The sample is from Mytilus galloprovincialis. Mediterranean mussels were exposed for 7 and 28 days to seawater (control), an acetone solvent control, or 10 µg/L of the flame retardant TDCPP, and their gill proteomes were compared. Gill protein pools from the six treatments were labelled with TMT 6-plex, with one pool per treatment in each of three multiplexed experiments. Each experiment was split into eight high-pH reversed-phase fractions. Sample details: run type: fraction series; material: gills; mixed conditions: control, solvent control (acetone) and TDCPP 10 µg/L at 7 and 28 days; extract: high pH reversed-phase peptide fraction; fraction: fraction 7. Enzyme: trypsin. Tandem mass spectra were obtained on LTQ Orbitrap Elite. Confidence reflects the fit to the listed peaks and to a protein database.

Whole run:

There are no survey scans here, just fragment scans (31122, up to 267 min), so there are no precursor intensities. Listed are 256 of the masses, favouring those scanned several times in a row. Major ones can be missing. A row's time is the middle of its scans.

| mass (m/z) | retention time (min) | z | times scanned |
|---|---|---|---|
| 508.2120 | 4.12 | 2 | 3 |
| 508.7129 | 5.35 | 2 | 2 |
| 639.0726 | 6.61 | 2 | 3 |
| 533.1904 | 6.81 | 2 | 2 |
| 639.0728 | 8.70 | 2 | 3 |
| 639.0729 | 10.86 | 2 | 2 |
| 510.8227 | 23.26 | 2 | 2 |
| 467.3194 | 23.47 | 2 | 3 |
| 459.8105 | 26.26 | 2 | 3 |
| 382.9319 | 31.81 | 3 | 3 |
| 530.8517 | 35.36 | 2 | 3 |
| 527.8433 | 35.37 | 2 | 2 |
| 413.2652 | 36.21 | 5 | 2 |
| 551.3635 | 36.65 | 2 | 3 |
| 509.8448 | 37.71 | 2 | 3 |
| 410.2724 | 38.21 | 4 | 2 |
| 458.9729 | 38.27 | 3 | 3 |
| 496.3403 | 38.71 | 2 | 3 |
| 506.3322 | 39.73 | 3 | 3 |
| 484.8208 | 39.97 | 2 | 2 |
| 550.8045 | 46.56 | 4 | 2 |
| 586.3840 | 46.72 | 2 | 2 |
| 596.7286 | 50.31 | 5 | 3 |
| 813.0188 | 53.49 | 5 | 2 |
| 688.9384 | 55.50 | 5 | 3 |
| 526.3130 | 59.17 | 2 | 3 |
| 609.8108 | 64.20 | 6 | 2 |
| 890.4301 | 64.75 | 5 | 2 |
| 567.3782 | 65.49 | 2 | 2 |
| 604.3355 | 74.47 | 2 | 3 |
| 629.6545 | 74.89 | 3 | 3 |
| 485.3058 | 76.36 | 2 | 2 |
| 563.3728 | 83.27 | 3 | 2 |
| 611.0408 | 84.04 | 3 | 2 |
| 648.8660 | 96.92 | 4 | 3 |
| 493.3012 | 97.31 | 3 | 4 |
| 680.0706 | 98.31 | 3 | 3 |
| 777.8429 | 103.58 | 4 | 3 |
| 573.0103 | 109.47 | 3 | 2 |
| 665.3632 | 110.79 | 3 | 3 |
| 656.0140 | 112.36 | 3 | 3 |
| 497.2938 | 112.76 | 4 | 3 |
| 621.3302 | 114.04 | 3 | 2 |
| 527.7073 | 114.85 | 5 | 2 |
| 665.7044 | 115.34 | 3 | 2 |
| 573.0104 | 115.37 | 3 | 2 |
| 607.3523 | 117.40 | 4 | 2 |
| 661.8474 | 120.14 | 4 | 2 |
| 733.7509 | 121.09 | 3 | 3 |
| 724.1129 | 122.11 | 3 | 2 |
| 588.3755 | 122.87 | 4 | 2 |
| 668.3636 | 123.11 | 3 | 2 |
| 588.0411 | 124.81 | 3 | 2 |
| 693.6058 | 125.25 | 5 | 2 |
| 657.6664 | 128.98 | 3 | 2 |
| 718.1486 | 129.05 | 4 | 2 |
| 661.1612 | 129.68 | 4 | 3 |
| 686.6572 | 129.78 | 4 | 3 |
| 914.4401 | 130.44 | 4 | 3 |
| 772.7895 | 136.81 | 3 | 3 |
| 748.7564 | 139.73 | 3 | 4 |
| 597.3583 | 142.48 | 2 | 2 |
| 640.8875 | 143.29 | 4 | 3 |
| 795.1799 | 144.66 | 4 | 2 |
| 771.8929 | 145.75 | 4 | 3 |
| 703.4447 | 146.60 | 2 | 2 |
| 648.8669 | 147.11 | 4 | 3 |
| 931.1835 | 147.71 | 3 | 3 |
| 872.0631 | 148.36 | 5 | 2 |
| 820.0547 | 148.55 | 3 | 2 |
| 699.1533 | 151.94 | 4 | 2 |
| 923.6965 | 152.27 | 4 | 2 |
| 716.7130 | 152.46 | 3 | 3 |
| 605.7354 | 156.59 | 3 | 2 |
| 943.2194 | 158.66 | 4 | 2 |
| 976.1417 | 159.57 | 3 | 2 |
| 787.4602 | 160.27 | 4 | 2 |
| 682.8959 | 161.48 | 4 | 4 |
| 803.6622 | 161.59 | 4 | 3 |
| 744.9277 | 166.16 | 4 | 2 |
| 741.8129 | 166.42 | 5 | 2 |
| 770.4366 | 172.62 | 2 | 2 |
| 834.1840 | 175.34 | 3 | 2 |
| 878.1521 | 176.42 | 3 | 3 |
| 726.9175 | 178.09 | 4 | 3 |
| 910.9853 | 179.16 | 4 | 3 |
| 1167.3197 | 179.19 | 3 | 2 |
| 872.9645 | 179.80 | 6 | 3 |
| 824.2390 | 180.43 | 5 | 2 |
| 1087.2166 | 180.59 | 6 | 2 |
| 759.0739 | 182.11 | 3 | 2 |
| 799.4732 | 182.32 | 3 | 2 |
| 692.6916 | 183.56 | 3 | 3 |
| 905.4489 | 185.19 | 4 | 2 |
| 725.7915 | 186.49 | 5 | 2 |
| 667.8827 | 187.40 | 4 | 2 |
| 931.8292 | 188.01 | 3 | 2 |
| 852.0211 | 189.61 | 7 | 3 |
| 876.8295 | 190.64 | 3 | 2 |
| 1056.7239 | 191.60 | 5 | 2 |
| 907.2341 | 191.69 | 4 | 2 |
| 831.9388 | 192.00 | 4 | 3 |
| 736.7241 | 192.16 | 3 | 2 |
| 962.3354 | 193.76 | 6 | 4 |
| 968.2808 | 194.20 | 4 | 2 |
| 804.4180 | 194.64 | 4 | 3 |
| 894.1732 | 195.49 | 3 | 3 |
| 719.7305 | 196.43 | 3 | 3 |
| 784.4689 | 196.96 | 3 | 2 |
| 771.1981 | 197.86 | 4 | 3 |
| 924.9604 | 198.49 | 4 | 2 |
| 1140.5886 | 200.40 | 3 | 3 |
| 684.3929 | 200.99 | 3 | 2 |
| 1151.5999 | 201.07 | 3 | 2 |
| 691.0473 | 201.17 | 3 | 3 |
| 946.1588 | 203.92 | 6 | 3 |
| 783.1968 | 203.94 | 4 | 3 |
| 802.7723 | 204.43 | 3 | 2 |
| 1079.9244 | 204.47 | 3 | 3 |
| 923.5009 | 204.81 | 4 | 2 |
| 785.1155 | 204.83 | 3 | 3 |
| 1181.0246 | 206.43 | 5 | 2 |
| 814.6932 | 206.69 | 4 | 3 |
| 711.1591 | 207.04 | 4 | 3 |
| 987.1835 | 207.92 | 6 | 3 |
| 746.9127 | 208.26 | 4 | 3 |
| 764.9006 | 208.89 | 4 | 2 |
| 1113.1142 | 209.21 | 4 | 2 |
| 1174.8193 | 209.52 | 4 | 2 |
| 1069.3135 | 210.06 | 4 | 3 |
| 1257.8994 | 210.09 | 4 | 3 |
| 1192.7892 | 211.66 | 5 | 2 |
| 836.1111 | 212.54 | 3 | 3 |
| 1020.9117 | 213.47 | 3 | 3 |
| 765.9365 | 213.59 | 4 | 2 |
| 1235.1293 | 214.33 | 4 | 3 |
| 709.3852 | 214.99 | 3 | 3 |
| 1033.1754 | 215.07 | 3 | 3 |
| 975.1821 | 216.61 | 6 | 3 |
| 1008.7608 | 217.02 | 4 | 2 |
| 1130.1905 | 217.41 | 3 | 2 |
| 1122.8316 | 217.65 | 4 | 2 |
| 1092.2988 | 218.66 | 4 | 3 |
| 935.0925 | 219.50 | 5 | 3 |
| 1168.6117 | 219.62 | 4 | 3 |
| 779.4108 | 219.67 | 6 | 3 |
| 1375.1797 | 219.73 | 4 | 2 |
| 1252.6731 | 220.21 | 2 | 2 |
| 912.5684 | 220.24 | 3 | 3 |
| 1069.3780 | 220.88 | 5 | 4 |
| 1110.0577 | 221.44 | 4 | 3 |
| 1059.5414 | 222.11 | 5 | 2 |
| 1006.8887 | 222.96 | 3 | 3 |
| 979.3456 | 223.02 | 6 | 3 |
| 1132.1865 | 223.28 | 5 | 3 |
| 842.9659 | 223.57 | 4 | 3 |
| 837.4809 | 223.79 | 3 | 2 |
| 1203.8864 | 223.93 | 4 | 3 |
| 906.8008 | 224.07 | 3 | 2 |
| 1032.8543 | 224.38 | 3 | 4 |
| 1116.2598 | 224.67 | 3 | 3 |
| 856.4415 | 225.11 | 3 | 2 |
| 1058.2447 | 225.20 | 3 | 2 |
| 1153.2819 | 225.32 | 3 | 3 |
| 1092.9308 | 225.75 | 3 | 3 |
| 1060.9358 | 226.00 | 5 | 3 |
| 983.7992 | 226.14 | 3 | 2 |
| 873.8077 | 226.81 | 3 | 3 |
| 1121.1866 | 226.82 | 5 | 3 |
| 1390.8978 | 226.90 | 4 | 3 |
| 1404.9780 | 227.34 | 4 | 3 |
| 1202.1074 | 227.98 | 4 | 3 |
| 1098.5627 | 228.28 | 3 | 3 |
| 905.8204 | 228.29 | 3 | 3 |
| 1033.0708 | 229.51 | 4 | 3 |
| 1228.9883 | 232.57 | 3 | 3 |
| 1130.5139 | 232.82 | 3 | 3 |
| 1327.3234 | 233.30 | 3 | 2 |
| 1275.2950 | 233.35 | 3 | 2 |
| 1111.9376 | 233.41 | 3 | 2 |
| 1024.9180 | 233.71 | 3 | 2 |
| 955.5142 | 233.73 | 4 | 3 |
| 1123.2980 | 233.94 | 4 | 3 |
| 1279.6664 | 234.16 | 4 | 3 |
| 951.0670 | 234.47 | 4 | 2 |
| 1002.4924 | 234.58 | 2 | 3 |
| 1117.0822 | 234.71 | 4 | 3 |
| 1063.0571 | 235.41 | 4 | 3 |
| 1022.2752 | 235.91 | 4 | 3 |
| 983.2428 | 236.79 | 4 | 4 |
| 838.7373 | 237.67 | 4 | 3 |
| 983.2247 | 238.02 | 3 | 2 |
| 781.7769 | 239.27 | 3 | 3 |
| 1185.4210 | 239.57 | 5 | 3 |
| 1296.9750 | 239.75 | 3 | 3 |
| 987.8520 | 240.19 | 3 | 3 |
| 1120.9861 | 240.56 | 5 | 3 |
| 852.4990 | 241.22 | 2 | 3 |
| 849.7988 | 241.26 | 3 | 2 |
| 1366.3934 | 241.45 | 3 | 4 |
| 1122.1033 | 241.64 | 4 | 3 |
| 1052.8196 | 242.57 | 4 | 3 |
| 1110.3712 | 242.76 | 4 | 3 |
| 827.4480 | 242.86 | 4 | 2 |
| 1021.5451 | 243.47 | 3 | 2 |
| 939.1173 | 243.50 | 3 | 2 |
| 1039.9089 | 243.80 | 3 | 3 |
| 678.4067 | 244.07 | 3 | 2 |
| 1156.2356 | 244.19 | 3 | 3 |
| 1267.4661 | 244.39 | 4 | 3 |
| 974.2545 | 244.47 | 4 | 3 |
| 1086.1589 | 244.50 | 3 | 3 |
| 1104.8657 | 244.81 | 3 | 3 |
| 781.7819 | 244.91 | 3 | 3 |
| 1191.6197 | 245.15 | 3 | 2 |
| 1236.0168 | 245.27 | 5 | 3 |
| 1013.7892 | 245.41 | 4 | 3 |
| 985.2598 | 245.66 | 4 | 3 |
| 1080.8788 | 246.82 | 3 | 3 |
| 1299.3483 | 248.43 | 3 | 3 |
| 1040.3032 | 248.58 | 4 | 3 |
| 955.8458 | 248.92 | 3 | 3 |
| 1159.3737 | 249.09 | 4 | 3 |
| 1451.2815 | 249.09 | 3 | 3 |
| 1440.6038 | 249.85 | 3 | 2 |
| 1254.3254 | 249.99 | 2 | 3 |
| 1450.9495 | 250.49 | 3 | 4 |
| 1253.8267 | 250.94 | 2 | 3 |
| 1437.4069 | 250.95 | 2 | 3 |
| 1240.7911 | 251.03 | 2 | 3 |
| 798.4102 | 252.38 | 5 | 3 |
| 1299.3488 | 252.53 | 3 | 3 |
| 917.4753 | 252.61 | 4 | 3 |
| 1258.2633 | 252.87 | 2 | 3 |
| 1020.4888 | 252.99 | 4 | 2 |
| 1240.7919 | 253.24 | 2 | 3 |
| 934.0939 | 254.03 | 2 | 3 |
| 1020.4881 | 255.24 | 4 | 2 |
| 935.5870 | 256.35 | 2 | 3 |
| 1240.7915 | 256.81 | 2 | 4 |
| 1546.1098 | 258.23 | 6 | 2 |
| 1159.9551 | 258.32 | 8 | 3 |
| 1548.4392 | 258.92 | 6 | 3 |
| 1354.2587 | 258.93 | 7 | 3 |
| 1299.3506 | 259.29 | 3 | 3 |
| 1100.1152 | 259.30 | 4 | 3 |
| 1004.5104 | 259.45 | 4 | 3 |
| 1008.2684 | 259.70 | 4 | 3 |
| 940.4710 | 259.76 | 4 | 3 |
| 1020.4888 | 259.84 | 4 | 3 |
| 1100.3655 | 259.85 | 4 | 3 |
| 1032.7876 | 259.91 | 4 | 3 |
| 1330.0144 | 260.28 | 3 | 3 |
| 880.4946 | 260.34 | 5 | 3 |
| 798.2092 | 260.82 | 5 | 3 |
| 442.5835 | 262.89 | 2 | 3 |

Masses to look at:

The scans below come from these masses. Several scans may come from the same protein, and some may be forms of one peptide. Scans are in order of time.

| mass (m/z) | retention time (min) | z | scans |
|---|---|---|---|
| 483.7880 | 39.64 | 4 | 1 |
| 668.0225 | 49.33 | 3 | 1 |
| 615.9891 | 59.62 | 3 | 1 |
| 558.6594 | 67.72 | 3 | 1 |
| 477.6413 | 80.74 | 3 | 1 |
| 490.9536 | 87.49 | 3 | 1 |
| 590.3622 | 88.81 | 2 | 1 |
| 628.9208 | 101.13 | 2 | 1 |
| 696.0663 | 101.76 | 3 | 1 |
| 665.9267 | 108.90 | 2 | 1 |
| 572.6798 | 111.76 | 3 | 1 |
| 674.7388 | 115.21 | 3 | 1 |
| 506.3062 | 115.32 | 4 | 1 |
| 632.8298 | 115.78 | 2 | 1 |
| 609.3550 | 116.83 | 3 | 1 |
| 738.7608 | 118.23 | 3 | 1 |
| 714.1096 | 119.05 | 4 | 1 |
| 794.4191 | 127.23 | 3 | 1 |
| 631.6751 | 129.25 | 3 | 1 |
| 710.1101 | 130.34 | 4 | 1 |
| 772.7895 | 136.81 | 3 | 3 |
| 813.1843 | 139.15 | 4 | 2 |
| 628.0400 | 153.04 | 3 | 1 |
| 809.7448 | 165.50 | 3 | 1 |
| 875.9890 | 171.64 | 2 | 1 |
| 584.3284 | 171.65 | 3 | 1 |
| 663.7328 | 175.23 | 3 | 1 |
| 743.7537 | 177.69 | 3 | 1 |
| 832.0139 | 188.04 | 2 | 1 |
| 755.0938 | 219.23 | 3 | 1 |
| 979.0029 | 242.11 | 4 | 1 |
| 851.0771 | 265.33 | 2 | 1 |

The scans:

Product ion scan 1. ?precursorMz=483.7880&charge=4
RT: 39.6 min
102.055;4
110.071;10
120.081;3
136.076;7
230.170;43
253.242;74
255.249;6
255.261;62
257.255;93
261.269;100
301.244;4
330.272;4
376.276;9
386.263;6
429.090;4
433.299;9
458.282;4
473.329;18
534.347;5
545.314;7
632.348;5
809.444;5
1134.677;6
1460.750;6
ID: [TMT6plex]-VESSC[Carbamidomethyl]GRPK[TMT6plex]PK[TMT6plex]
Estimated confidence: high, 90%
What each peak is:
  376.276 y1+
  473.329 y2+
  458.282 b2+
  545.314 b3+
  632.348 b4+
  301.244 a1+
  102.055 imm. E
  230.170 intact tag

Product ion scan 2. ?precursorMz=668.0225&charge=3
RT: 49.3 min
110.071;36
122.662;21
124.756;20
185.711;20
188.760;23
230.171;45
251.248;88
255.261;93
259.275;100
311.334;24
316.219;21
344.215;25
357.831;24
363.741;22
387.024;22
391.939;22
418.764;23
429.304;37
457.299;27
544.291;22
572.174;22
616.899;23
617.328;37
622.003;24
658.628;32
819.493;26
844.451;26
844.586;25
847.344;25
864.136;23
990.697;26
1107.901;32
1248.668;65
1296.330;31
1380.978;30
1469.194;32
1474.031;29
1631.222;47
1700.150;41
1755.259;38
ID: [TMT6plex]-NIC[Carbamidomethyl]HGSDAVESAK[TMT6plex]R
Estimated confidence: high, 90%
What each peak is:
  819.493 y5+
  1248.668 y10+
  344.215 b1+
  457.299 b2+
  617.328 b3+
  316.219 a1+
  429.304 a2+
  110.071 imm. H
  230.171 intact tag

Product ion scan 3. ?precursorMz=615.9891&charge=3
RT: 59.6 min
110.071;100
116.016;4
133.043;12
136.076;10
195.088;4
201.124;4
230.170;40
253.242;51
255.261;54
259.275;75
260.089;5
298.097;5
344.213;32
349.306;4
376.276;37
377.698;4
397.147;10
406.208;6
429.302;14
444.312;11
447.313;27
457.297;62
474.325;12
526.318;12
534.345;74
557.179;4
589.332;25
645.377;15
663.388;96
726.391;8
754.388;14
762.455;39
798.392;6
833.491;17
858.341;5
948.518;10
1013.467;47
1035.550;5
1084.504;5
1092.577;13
Relative to scan 2, the neutral mass is about 156.10 Da lighter. Recurring here: scan 2's b1+ and b2+. Moved by the same mass: that scan's y5+ to 663.388 (y4+ here), y10+ to 1092.577 (y9+ here).
ID: [TMT6plex]-NIC[Carbamidomethyl]HGSDAVESAK[TMT6plex]
Estimated confidence: very high, 99%
What each peak is:
  376.276 y1+
  447.313 y2+
  534.345 y3+
  663.388 y4+
  762.455 y5+
  833.491 y6+
  948.518 y7+
  1035.550 y8+
  1092.577 y9+
  344.213 b1+
  457.297 b2+
  754.388 b4+
  377.698 b4++
  406.208 b5++
  1013.467 b7+
  1084.504 b8+
  645.377 y4-H2O+
  429.302 a2+
  589.332 a3+
  726.391 a4+
  195.088 int HG
  260.089 int GSD
  298.097 int C[Carbamidomethyl]H
  397.147 int HGSD
  110.071 imm. H
  133.043 imm. C(cam)
  230.170 intact tag

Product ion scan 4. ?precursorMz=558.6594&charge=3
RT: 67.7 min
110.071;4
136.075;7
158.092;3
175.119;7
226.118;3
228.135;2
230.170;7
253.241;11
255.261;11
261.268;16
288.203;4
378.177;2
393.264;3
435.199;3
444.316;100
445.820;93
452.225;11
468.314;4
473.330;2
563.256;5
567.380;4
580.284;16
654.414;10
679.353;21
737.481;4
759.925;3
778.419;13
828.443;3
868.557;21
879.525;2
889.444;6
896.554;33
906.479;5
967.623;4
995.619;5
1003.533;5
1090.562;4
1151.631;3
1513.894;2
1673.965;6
ID: [TMT6plex]-RVVSPQVVQGGYR
Estimated confidence: very high, 99%
What each peak is:
  175.119 y1+
  452.225 y4+
  580.284 y5+
  679.353 y6+
  778.419 y7+
  906.479 y8+
  1003.533 y9+
  1090.562 y10+
  896.554 b6+
  995.619 b7+
  158.092 y1-NH3+
  378.177 y3-NH3+
  435.199 y4-NH3+
  563.256 y5-NH3+
  889.444 y8-NH3+
  468.314 b2-NH3+
  567.380 b3-NH3+
  654.414 b4-NH3+
  879.525 b6-NH3+
  868.557 a6+
  967.623 a7+
  1673.965 prec+
  136.075 imm. Y
  230.170 intact tag

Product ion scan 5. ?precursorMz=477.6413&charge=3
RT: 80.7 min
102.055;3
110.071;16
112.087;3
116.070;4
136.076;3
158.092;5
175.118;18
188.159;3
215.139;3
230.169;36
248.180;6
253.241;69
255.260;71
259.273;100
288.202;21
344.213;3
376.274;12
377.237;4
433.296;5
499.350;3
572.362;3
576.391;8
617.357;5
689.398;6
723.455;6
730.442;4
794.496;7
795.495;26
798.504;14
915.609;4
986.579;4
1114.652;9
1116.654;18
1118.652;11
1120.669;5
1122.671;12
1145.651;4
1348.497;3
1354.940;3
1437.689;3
ID: [TMT6plex]-NK[TMT6plex]LTVEIR
Estimated confidence: high, 90%
What each peak is:
  175.118 y1+
  288.202 y2+
  617.357 y5+
  730.442 y6+
  344.213 b1+
  915.609 b4+
  572.362 b6++
  158.092 y1-NH3+
  102.055 imm. E
  112.087 imm. R-NH3
  230.169 intact tag

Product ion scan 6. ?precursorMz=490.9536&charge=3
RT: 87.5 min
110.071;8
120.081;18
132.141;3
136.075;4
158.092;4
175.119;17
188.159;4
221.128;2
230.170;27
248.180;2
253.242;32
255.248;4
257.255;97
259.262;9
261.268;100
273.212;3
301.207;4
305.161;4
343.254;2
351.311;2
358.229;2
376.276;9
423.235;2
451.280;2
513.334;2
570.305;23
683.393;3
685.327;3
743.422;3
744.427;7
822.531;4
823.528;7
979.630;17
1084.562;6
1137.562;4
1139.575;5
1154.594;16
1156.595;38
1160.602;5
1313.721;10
ID: [TMT6plex]-AAGK[TMT6plex]DFTFR
Estimated confidence: very high, 99%
What each peak is:
  175.119 y1+
  423.235 y3+
  570.305 y4+
  685.327 y5+
  301.207 b1+
  451.280 b5++
  158.092 y1-NH3+
  305.161 y2-NH3+
  273.212 a1+
  120.081 imm. F
  230.170 intact tag

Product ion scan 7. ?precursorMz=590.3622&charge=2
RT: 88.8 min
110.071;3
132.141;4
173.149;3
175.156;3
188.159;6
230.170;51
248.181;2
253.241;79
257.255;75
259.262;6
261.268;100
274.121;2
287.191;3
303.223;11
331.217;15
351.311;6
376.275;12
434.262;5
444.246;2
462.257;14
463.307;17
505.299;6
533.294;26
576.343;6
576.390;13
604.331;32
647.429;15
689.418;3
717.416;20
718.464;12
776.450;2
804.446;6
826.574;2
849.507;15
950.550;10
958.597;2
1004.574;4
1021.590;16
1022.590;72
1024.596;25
ID: [TMT6plex]-TMAALSK[TMT6plex]
Estimated confidence: very high, 99%
What each peak is:
  376.275 y1+
  463.307 y2+
  576.390 y3+
  647.429 y4+
  718.464 y5+
  849.507 y6+
  331.217 b1+
  462.257 b2+
  533.294 b3+
  604.331 b4+
  717.416 b5+
  804.446 b6+
  444.246 b2-H2O+
  303.223 a1+
  434.262 a2+
  505.299 a3+
  689.418 a5+
  776.450 a6+
  274.121 int MAA
  230.170 intact tag

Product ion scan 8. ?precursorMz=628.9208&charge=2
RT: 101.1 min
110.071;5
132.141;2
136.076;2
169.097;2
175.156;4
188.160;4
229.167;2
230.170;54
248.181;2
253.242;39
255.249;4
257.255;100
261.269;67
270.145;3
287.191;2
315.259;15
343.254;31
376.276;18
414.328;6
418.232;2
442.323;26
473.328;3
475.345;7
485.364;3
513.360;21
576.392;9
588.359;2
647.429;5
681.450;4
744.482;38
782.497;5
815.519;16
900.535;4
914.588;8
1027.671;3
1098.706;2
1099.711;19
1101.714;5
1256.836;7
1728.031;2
ID: [TMT6plex]-LVAPATVK[TMT6plex]
Estimated confidence: very high, 99%
What each peak is:
  376.276 y1+
  475.345 y2+
  576.392 y3+
  647.429 y4+
  744.482 y5+
  815.519 y6+
  914.588 y7+
  343.254 b1+
  442.323 b2+
  513.360 b3+
  681.450 b5+
  782.497 b6+
  315.259 a1+
  414.328 a2+
  485.364 a3+
  1256.836 prec+
  270.145 int PAT
  230.170 intact tag

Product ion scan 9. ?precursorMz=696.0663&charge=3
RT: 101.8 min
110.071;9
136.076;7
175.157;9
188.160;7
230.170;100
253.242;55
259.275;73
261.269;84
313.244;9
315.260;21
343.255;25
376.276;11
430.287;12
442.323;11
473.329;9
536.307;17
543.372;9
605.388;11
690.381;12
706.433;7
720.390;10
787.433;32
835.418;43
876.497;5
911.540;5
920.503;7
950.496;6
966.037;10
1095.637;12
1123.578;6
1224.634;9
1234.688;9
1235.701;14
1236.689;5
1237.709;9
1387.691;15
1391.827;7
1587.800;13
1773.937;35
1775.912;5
ID: [TMT6plex]-ISIYTSK[TMT6plex]PSN[Deamidated]C[Carbamidomethyl]K[TMT6plex]
Estimated confidence: high, 95%
What each peak is:
  376.276 y1+
  536.307 y2+
  835.418 y5+
  343.255 b1+
  430.287 b2+
  543.372 b3+
  706.433 b4+
  876.497 b6-H2O+
  315.260 a1+
  136.076 imm. Y
  230.170 intact tag

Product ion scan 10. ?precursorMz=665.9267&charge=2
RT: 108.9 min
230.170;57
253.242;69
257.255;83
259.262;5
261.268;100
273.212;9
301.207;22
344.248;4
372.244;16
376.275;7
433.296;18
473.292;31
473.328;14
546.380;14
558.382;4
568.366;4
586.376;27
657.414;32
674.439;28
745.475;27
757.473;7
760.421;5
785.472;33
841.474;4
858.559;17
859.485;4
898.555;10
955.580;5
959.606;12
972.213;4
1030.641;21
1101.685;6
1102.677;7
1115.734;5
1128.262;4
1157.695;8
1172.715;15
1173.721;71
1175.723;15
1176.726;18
ID: [TMT6plex]-AATLAQLGK[TMT6plex]
Estimated confidence: very high, 99%
What each peak is:
  376.275 y1+
  433.296 y2+
  546.380 y3+
  674.439 y4+
  745.475 y5+
  858.559 y6+
  959.606 y7+
  1030.641 y8+
  301.207 b1+
  372.244 b2+
  473.292 b3+
  586.376 b4+
  657.414 b5+
  785.472 b6+
  898.555 b7+
  955.580 b8+
  568.366 b4-H2O+
  273.212 a1+
  344.248 a2+
  558.382 a4+
  757.473 a6+
  230.170 intact tag

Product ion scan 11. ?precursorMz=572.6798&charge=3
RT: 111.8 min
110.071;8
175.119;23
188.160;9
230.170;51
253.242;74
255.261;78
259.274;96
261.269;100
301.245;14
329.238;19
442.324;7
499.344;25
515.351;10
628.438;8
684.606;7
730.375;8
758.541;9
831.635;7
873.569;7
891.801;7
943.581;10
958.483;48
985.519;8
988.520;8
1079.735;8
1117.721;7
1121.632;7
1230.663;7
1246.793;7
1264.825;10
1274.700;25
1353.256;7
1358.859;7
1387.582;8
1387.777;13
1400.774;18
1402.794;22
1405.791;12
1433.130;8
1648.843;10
ID: [TMT6plex]-VLGPC[Carbamidomethyl]SDILK[TMT6plex]R
Estimated confidence: very high, 99%
What each peak is:
  175.119 y1+
  758.541 y4+
  873.569 y5+
  1274.700 y9+
  1387.777 y10+
  329.238 b1+
  442.324 b2+
  499.344 b3+
  958.483 b7+
  515.351 y2-NH3+
  628.438 y3-NH3+
  943.581 y6-NH3+
  301.245 a1+
  230.170 intact tag

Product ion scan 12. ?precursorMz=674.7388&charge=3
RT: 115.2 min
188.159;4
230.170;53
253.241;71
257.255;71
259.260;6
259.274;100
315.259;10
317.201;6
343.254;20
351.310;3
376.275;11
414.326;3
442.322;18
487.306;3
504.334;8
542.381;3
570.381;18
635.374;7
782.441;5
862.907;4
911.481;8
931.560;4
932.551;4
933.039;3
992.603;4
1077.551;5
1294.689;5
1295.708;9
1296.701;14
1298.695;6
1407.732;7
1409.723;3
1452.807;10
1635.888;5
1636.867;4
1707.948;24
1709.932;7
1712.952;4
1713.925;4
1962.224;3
ID: [TMT6plex]-LVQPSK[TMT6plex]EFMQK[TMT6plex]
Estimated confidence: very high, 99%
What each peak is:
  376.275 y1+
  504.334 y2+
  635.374 y3+
  782.441 y4+
  911.481 y5+
  343.254 b1+
  442.322 b2+
  570.381 b3+
  487.306 y2-NH3+
  315.259 a1+
  414.326 a2+
  542.381 a3+
  230.170 intact tag

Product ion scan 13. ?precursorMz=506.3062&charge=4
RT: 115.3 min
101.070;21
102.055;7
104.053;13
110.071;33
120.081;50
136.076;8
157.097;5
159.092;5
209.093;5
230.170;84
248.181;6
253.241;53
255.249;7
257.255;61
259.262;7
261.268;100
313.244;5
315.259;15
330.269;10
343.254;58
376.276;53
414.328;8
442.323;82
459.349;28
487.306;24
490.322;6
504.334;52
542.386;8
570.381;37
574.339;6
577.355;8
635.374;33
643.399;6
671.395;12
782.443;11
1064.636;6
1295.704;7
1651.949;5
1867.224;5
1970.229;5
The same neutral mass as scan 12, in a different charge state and at about the same time. Recurring here: that scan's b1+, b2+, b3+, y1+, y2+, y3+ and y4+.
ID: [TMT6plex]-LVQPSK[TMT6plex]EFMQK[TMT6plex]
Estimated confidence: very high, 99%
What each peak is:
  376.276 y1+
  504.334 y2+
  635.374 y3+
  782.443 y4+
  343.254 b1+
  442.323 b2+
  570.381 b3+
  487.306 y2-NH3+
  315.259 a1+
  414.328 a2+
  542.386 a3+
  574.339 int SK[TMT6plex]E
  671.395 int PSK[TMT6plex]E
  101.070 imm. Q
  102.055 imm. E
  104.053 imm. M
  120.081 imm. F
  230.170 intact tag

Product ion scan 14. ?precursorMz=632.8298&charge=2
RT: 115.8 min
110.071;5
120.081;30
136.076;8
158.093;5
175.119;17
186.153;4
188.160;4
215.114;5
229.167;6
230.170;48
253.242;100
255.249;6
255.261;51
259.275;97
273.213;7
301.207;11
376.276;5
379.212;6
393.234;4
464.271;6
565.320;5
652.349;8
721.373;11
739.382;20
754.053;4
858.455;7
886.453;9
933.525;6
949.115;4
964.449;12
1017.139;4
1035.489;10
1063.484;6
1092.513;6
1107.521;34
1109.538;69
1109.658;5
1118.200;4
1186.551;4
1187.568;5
ID: [TMT6plex]-AYTSSFFGR
Estimated confidence: very high, 99%
What each peak is:
  175.119 y1+
  379.212 y3+
  964.449 y8+
  301.207 b1+
  464.271 b2+
  565.320 b3+
  652.349 b4+
  739.382 b5+
  886.453 b6+
  158.093 y1-NH3+
  215.114 y2-NH3+
  721.373 b5-H2O+
  273.213 a1+
  858.455 a6+
  120.081 imm. F
  136.076 imm. Y
  230.170 intact tag

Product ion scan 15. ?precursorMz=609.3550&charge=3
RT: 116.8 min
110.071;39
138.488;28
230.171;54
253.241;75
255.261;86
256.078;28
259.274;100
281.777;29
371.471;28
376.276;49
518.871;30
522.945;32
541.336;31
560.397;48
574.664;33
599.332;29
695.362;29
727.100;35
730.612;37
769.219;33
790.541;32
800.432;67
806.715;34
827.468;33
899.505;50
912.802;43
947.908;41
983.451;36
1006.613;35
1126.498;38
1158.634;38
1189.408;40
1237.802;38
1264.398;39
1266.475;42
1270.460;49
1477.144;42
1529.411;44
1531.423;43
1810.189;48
ID: none found

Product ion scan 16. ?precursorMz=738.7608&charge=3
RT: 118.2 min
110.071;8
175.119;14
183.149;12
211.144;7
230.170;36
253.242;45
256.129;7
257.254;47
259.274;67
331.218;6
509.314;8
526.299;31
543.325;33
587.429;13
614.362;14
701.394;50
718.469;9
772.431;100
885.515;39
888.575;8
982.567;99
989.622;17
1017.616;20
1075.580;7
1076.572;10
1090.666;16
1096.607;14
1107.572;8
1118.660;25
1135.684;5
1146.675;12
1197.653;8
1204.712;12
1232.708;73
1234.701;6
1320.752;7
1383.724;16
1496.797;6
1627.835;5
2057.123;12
ID: TFVNVVK[TMT6plex]TNPLASAPGTIR
Estimated confidence: high, 90%
What each peak is:
  175.119 y1+
  543.325 y5+
  614.362 y6+
  701.394 y7+
  772.431 y8+
  885.515 y9+
  982.567 y10+
  1096.607 y11+
  1197.653 y12+
  509.314 b7++
  1232.708 b9+
  526.299 y5-NH3+
  183.149 int PL-CO
  211.144 int PL
  256.129 int SAP
  230.170 intact tag

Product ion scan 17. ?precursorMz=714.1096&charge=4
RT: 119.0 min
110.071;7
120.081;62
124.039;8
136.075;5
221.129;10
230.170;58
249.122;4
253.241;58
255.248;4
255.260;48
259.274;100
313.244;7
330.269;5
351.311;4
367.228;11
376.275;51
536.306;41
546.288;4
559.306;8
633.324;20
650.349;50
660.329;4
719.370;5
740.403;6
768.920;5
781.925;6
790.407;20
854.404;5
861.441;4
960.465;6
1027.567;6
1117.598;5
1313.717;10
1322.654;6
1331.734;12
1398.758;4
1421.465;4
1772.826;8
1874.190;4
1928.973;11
ID: [TMT6plex]-HYK[TMT6plex]DDLTFTFSDAGM[Oxidation]NC[Carbamidomethyl]K[TMT6plex]
Estimated confidence: high, 90%
What each peak is:
  376.275 y1+
  536.306 y2+
  650.349 y3+
  854.404 y5+
  367.228 b1+
  1117.598 b5+
  559.306 b5++
  1331.734 b7+
  1928.973 b12+
  633.324 y3-NH3+
  790.407 y5-CH4SO+
  861.441 y6-CH4SO+
  1313.717 b7-H2O+
  221.129 int TF-CO
  249.122 int TF
  110.071 imm. H
  120.081 imm. F
  136.075 imm. Y
  230.170 intact tag

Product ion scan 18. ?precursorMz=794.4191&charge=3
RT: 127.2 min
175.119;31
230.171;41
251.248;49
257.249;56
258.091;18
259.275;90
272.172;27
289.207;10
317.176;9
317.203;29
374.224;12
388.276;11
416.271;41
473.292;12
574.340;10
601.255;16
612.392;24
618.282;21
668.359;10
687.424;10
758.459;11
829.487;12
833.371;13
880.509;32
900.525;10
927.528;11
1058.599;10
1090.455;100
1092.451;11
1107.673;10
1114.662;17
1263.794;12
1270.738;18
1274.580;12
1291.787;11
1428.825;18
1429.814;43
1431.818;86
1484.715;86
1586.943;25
ID: [TMT6plex]-SVPVERPLAIPC[Carbamidomethyl]NTPC[Carbamidomethyl]WR
Estimated confidence: very high, 99%
What each peak is:
  175.119 y1+
  618.282 y4+
  833.371 y6+
  1090.455 y8+
  1274.580 y10+
  1484.715 y12+
  317.203 b1+
  416.271 b2+
  612.392 b4+
  1107.673 b8+
  1291.787 b10+
  601.255 y4-NH3+
  880.509 b6-NH3+
  289.207 a1+
  388.276 a2+
  1263.794 a10+
  258.091 int PC[Carbamidomethyl]
  230.171 intact tag

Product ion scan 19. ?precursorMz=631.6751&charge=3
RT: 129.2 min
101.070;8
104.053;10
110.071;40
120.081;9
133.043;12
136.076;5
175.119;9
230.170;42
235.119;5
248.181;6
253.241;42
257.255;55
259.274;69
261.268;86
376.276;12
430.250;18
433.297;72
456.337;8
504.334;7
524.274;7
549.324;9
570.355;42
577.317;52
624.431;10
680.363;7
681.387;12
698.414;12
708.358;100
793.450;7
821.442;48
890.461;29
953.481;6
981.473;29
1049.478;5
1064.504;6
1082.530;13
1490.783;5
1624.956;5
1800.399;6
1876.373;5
ID: [TMT6plex]-AEFMLC[Carbamidomethyl]TLQHGK[TMT6plex]
Estimated confidence: very high, 99%
What each peak is:
  376.276 y1+
  433.297 y2+
  570.355 y3+
  698.414 y4+
  430.250 b2+
  577.317 b3+
  708.358 b4+
  821.442 b5+
  981.473 b6+
  1082.530 b7+
  681.387 y4-NH3+
  1064.504 b7-H2O+
  549.324 a3+
  680.363 a4+
  793.450 a5+
  953.481 a6+
  101.070 imm. Q
  104.053 imm. M
  110.071 imm. H
  120.081 imm. F
  133.043 imm. C(cam)
  230.170 intact tag

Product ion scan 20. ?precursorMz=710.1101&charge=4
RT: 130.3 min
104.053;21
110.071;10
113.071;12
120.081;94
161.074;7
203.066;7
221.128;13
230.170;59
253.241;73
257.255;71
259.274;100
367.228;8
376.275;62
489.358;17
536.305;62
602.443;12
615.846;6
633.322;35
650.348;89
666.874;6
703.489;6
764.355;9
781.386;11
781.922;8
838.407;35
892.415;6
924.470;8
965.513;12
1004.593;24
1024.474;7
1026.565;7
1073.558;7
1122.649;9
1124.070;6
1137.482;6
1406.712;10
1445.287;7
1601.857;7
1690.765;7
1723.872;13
Against scan 17, the neutral mass is about 16.00 Da lighter. Shared peaks include that scan's b1+, y1+, y2+ and y3+. Shifted by that mass: scan 17's y5+ to 838.407.
ID: [TMT6plex]-HYK[TMT6plex]DDLTFTFSDAGMNC[Carbamidomethyl]K[TMT6plex]
Estimated confidence: high, 90%
What each peak is:
  376.275 y1+
  536.305 y2+
  650.348 y3+
  781.386 y4+
  838.407 y5+
  1024.474 y7+
  367.228 b1+
  615.846 b6++
  633.322 y3-NH3+
  764.355 y4-NH3+
  892.415 y6-NH3+
  781.922 b9-NH3++
  203.066 int SD
  104.053 imm. M
  110.071 imm. H
  120.081 imm. F
  230.170 intact tag

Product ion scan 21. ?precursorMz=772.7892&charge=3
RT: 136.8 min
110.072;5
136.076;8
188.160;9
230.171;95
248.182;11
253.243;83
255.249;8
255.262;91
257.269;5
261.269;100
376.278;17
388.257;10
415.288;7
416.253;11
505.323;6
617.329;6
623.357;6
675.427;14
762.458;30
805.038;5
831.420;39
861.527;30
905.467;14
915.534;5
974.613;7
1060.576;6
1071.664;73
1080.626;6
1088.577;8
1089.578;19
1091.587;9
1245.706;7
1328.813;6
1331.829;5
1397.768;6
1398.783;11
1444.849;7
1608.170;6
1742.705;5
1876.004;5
ID: [TMT6plex]-WGGSVDGK[TMT6plex]PIVSGLEK[TMT6plex]
Estimated confidence: very high, 99%
What each peak is:
  376.278 y1+
  505.323 y2+
  675.427 y4+
  762.458 y5+
  861.527 y6+
  974.613 y7+
  1071.664 y8+
  416.253 b1+
  617.329 b4+
  831.420 b6+
  1245.706 b8+
  623.357 b8++
  388.257 a1+
  230.171 intact tag

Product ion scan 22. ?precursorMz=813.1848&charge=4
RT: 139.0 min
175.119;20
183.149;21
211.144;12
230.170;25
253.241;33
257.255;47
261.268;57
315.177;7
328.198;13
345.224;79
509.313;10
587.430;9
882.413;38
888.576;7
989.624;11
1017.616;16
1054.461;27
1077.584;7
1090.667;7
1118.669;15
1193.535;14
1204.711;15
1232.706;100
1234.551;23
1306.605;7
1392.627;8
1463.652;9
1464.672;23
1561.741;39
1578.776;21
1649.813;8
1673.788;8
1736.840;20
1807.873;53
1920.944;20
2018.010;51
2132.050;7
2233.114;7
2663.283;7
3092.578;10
Relative to scan 16, this peptide measures about 1035.45 Da heavier. Recurring here: that scan's b7++, b9+ and y1+. Shifted by that mass: that scan's y5+ to 1578.776 (y14+ here), y6+ to 1649.813 (y15+ here), y7+ to 1736.840 (y16+ here), y8+ to 1807.873 (y17+ here), y9+ to 1920.944 (y18+ here).
ID: TFVNVVK[TMT6plex]TNPLASAPGTIRGDYC[Carbamidomethyl]VDLGR
Estimated confidence: high, 90%
What each peak is:
  175.119 y1+
  345.224 y3+
  882.413 y7+
  1054.461 y9+
  1578.776 y14+
  1649.813 y15+
  1736.840 y16+
  1807.873 y17+
  1920.944 y18+
  2018.010 y19+
  2132.050 y20+
  2233.114 y21+
  1017.616 b7+
  509.313 b7++
  1118.669 b8+
  1232.706 b9+
  328.198 y3-NH3+
  1193.535 y10-NH3+
  1306.605 y11-NH3+
  1464.672 y13-NH3+
  1561.741 y14-NH3+
  183.149 int PL-CO
  211.144 int PL
  230.170 intact tag

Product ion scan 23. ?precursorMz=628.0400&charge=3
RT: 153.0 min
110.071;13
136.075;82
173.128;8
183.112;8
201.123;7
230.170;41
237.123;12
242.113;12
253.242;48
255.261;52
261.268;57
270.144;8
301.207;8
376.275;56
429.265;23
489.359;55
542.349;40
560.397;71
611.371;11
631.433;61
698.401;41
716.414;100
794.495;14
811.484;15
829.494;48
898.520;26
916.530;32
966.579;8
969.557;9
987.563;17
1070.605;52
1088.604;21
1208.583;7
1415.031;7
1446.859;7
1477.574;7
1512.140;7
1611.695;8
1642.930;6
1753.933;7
ID: [TMT6plex]-AQLSSLSATYAALK[TMT6plex]
Estimated confidence: very high, 99%
What each peak is:
  376.275 y1+
  489.359 y2+
  560.397 y3+
  631.433 y4+
  794.495 y5+
  966.579 y7+
  301.207 b1+
  429.265 b2+
  542.349 b3+
  716.414 b5+
  829.494 b6+
  916.530 b7+
  987.563 b8+
  1088.604 b9+
  611.371 b4-H2O+
  698.401 b5-H2O+
  811.484 b6-H2O+
  898.520 b7-H2O+
  969.557 b8-H2O+
  1070.605 b9-H2O+
  173.128 int LS-CO
  183.112 int LS-H2O
  201.123 int LS
  136.075 imm. Y
  230.170 intact tag

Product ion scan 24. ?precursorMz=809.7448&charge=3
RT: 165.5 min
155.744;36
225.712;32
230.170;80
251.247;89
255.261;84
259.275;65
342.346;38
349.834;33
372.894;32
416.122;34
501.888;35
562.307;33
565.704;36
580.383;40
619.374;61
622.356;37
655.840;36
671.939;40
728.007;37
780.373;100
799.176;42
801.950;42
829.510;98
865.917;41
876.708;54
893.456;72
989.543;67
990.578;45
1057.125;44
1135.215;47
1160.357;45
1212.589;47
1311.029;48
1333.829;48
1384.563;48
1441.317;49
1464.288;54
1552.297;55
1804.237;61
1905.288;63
ID: [TMT6plex]-GYTGDGINAC[Carbamidomethyl]SIC[Carbamidomethyl]PLGWK[TMT6plex]
Estimated confidence: high, 90%
What each peak is:
  619.374 y3+
  829.510 y5+
  989.543 y6+
  780.373 b6+
  893.456 b7+
  230.170 intact tag

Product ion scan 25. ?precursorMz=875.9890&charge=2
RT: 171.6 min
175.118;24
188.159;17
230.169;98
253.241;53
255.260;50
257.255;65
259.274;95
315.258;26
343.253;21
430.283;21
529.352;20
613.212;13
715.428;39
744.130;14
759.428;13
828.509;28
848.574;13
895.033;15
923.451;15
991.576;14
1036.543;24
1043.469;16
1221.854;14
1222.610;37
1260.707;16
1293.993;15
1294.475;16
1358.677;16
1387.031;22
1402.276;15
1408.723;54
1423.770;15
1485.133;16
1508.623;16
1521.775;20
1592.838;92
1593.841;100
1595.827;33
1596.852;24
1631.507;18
ID: [TMT6plex]-ISVWLYEQTNLR
Estimated confidence: very high, 99%
What each peak is:
  175.118 y1+
  923.451 y7+
  1036.543 y8+
  1222.610 y9+
  1408.723 y11+
  343.253 b1+
  430.283 b2+
  529.352 b3+
  715.428 b4+
  828.509 b5+
  991.576 b6+
  315.258 a1+
  230.169 intact tag

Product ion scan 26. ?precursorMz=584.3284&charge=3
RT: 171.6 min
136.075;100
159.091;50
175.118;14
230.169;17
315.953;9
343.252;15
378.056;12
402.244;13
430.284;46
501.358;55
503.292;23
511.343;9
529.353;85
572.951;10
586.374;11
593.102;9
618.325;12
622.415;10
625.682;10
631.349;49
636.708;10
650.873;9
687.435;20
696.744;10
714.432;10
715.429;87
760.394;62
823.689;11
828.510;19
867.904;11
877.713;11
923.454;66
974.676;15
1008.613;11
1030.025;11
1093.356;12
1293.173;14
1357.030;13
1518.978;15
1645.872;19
The same neutral mass as scan 25, in a different charge state and at about the same time. Recurring here: scan 25's b1+, b2+, b3+, b4+, b5+, y1+ and y7+.
ID: [TMT6plex]-ISVWLYEQTNLR
Estimated confidence: very high, 99%
What each peak is:
  175.118 y1+
  402.244 y3+
  503.292 y4+
  631.349 y5+
  760.394 y6+
  923.454 y7+
  343.252 b1+
  430.284 b2+
  529.353 b3+
  715.429 b4+
  828.510 b5+
  511.343 b3-H2O+
  501.358 a3+
  687.435 a4+
  136.075 imm. Y
  159.091 imm. W
  230.169 intact tag

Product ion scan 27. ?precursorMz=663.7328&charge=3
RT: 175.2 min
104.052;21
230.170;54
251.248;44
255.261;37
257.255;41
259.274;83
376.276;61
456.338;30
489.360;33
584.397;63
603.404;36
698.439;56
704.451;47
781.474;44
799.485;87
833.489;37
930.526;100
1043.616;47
ID: [TMT6plex]-LLQNTMLIETNLK[TMT6plex]
Estimated confidence: very high, 99%
What each peak is:
  376.276 y1+
  489.360 y2+
  603.404 y3+
  704.451 y4+
  833.489 y5+
  456.338 b2+
  584.397 b3+
  698.439 b4+
  799.485 b5+
  930.526 b6+
  1043.616 b7+
  781.474 b5-H2O+
  104.052 imm. M
  230.170 intact tag

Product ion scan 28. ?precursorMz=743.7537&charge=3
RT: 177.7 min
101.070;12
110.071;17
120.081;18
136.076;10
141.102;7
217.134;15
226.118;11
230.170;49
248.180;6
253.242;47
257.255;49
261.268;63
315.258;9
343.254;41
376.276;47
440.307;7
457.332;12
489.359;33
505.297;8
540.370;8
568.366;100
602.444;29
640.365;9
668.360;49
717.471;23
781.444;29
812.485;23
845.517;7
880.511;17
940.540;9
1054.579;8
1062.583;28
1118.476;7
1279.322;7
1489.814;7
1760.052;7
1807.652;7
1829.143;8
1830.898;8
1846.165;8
ID: [TMT6plex]-IPQPFQNIGC[Carbamidomethyl]QDLLK[TMT6plex]
Estimated confidence: very high, 99%
What each peak is:
  376.276 y1+
  489.359 y2+
  602.444 y3+
  717.471 y4+
  1062.583 y7+
  343.254 b1+
  440.307 b2+
  568.366 b3+
  812.485 b5+
  940.540 b6+
  1054.579 b7+
  315.258 a1+
  540.370 a3+
  226.118 int PQ
  101.070 imm. Q
  120.081 imm. F
  230.170 intact tag

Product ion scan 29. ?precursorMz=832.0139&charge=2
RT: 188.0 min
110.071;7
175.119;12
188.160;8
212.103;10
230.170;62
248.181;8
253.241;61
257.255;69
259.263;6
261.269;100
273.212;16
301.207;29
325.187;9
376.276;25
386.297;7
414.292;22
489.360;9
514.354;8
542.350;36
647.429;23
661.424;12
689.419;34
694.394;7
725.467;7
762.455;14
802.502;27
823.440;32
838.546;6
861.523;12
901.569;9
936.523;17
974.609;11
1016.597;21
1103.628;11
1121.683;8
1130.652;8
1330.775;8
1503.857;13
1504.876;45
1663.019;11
ID: [TMT6plex]-ALQFLVDSAIK[TMT6plex]
Estimated confidence: very high, 99%
What each peak is:
  376.276 y1+
  489.360 y2+
  647.429 y4+
  762.455 y5+
  861.523 y6+
  974.609 y7+
  1121.683 y8+
  301.207 b1+
  414.292 b2+
  542.350 b3+
  689.419 b4+
  802.502 b5+
  901.569 b6+
  1016.597 b7+
  1103.628 b8+
  273.212 a1+
  386.297 a2+
  514.354 a3+
  661.424 a4+
  1663.019 prec+
  230.170 intact tag

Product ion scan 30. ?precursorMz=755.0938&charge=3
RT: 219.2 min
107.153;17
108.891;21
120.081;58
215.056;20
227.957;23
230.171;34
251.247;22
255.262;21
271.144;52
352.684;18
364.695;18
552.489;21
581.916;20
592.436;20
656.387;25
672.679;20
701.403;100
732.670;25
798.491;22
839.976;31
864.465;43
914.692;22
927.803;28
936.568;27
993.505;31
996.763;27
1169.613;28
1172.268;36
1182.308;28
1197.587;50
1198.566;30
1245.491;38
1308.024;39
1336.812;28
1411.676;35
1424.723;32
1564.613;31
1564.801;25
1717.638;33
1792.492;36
ID: [TMT6plex]-LGVSDYFGEIALILDRPR
Estimated confidence: low, 60%
What each peak is:
  656.387 y5+
  701.403 b5+
  864.465 b6+
  1197.587 b9+
  936.568 y8-NH3+
  993.505 b7-H2O+
  120.081 imm. F
  230.171 intact tag

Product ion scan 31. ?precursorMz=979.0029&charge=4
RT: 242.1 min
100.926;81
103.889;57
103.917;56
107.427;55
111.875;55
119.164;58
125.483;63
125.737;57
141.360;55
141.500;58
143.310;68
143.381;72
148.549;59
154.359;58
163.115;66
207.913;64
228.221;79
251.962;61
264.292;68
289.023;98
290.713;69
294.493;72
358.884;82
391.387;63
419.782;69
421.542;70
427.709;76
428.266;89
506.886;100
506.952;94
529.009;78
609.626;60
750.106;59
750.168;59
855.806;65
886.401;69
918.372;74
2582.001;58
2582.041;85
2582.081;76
ID: unidentified

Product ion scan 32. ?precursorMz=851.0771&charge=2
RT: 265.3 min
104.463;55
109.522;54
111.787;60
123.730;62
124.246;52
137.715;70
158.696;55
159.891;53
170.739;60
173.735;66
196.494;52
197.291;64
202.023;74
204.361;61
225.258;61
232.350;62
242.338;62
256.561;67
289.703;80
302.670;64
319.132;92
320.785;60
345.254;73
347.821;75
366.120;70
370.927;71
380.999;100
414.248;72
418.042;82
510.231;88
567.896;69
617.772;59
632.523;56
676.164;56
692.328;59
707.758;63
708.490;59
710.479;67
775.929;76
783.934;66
ID: no confident match

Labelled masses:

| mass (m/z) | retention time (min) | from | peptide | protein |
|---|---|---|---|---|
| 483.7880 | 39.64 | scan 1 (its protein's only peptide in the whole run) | [TMT6plex]-VESSC[Carbamidomethyl]GRPK[TMT6plex]PK[TMT6plex] | DUF19 domain-containing protein (A0A8B6G378) (rests on one peptide) |
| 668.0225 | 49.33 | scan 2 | [TMT6plex]-NIC[Carbamidomethyl]HGSDAVESAK[TMT6plex]R | Nucleoside diphosphate kinase (A0A8B6EKU7) |
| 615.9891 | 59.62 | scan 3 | [TMT6plex]-NIC[Carbamidomethyl]HGSDAVESAK[TMT6plex] | Nucleoside diphosphate kinase (A0A8B6EKU7) |
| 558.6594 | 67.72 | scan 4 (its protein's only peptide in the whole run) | [TMT6plex]-RVVSPQVVQGGYR | Uncharacterized protein (A0A8B6FPE6) (rests on one peptide) |
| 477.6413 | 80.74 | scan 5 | [TMT6plex]-NK[TMT6plex]LTVEIR | Paramyosin (O96064) |
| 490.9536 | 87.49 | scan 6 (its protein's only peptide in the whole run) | [TMT6plex]-AAGK[TMT6plex]DFTFR | EGF-like domain-containing protein (A0A8B6DXE0) (rests on one peptide) |
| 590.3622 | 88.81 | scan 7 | [TMT6plex]-TMAALSK[TMT6plex] | cAMP-dependent protein kinase regulator (A0A8B6DWN7) |
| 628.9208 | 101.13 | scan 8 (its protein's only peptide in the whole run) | [TMT6plex]-LVAPATVK[TMT6plex] | Mitochondria-eating protein C-terminal domain-containing protein (A0A8B6D420) (rests on one peptide) |
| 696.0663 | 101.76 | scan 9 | [TMT6plex]-ISIYTSK[TMT6plex]PSN[Deamidated]C[Carbamidomethyl]K[TMT6plex] | Uncharacterized protein (A0A8B6F008) |
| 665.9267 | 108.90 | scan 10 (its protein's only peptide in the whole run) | [TMT6plex]-AATLAQLGK[TMT6plex] | receptor protein-tyrosine kinase (A0A8B6DH21) (rests on one peptide) |
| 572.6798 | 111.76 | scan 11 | [TMT6plex]-VLGPC[Carbamidomethyl]SDILK[TMT6plex]R | cAMP-dependent protein kinase regulator (A0A8B6DWN7) |
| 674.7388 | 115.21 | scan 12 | [TMT6plex]-LVQPSK[TMT6plex]EFMQK[TMT6plex] | Nucleoside diphosphate kinase (A0A8B6EKU7) |
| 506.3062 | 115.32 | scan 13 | [TMT6plex]-LVQPSK[TMT6plex]EFMQK[TMT6plex] | Nucleoside diphosphate kinase (A0A8B6EKU7) |
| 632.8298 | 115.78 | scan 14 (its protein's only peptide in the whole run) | [TMT6plex]-AYTSSFFGR | Uncharacterized protein (A0A8B6CSA4) (rests on one peptide) |
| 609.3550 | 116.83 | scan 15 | unknown | - |
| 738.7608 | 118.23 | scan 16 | TFVNVVK[TMT6plex]TNPLASAPGTIR | Nucleoside diphosphate kinase (A0A8B6EKU7) |
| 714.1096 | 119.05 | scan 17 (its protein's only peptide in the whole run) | [TMT6plex]-HYK[TMT6plex]DDLTFTFSDAGM[Oxidation]NC[Carbamidomethyl]K[TMT6plex] | Uncharacterized protein (A0A8B6EX90) (rests on one peptide) |
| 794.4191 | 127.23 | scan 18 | [TMT6plex]-SVPVERPLAIPC[Carbamidomethyl]NTPC[Carbamidomethyl]WR | Telomerase protein component 1 (A0A8B6GUY8) |
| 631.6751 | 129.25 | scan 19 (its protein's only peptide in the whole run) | [TMT6plex]-AEFMLC[Carbamidomethyl]TLQHGK[TMT6plex] | peptidylprolyl isomerase (A0A8B6C2S6) (rests on one peptide) |
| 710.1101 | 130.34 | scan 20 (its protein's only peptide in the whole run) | [TMT6plex]-HYK[TMT6plex]DDLTFTFSDAGMNC[Carbamidomethyl]K[TMT6plex] | Uncharacterized protein (A0A8B6EX90) (rests on one peptide) |
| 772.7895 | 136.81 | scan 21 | [TMT6plex]-WGGSVDGK[TMT6plex]PIVSGLEK[TMT6plex] | Telomerase protein component 1 (A0A8B6GUY8) |
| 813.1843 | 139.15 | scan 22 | TFVNVVK[TMT6plex]TNPLASAPGTIRGDYC[Carbamidomethyl]VDLGR | Nucleoside diphosphate kinase (A0A8B6EKU7) |
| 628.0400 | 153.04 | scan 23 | [TMT6plex]-AQLSSLSATYAALK[TMT6plex] | Paramyosin (O96064) |
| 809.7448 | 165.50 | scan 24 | [TMT6plex]-GYTGDGINAC[Carbamidomethyl]SIC[Carbamidomethyl]PLGWK[TMT6plex] | Uncharacterized protein (A0A8B6F008) |
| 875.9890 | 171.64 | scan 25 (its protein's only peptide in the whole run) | [TMT6plex]-ISVWLYEQTNLR | Small nuclear ribonucleoprotein E (A0A8B6CP63) (rests on one peptide) |
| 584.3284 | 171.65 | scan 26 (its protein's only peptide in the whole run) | [TMT6plex]-ISVWLYEQTNLR | Small nuclear ribonucleoprotein E (A0A8B6CP63) (rests on one peptide) |
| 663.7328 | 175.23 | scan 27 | [TMT6plex]-LLQNTMLIETNLK[TMT6plex] | Lipopolysaccharide-binding protein (A0A8B6BK47) |
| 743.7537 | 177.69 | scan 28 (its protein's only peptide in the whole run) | [TMT6plex]-IPQPFQNIGC[Carbamidomethyl]QDLLK[TMT6plex] | SH3-domain binding protein 2 (A0A8B6DLQ6) (rests on one peptide) |
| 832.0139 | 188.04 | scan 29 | [TMT6plex]-ALQFLVDSAIK[TMT6plex] | Lipopolysaccharide-binding protein (A0A8B6BK47) |
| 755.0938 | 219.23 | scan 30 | [TMT6plex]-LGVSDYFGEIALILDRPR (uncertain) | cAMP-dependent protein kinase regulator (A0A8B6DWN7), if the peptide is right |
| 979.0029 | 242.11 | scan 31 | unknown | - |
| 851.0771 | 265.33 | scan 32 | unknown | - |

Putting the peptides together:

- Scans 2, 3, 12, 13, 16 and 22: 5 peptides of Nucleoside diphosphate kinase (MGAL_10B040864, A0A8B6EKU7). These scans cover residues 41-51 and 101-142 of its 166 residues.
- Scans 5 and 23: 2 peptides of Paramyosin (O96064). These scans cover residues 284-297 and 344-351 of its 864 residues.
- Scans 7 and 11: 2 peptides of cAMP-dependent protein kinase regulator (MGAL_10B005773, A0A8B6DWN7). These scans cover residues 196-202 and 430-440 of its 453 residues. Scan 30 may belong here too.
- Scans 9 and 24: 2 peptides of Uncharacterized protein (MGAL_10B087351, A0A8B6F008). These scans cover residues 106-117 and 262-279 of its 403 residues.
- Scans 18 and 21: 2 peptides of Telomerase protein component 1 (MGAL_10B058065, A0A8B6GUY8). These scans cover residues 995-1012 and 1193-1208 of its 1296 residues.
- Scans 27 and 29: 2 peptides of Lipopolysaccharide-binding protein (MGAL_10B021955, A0A8B6BK47). These scans cover residues 315-325 and 357-369 of its 686 residues.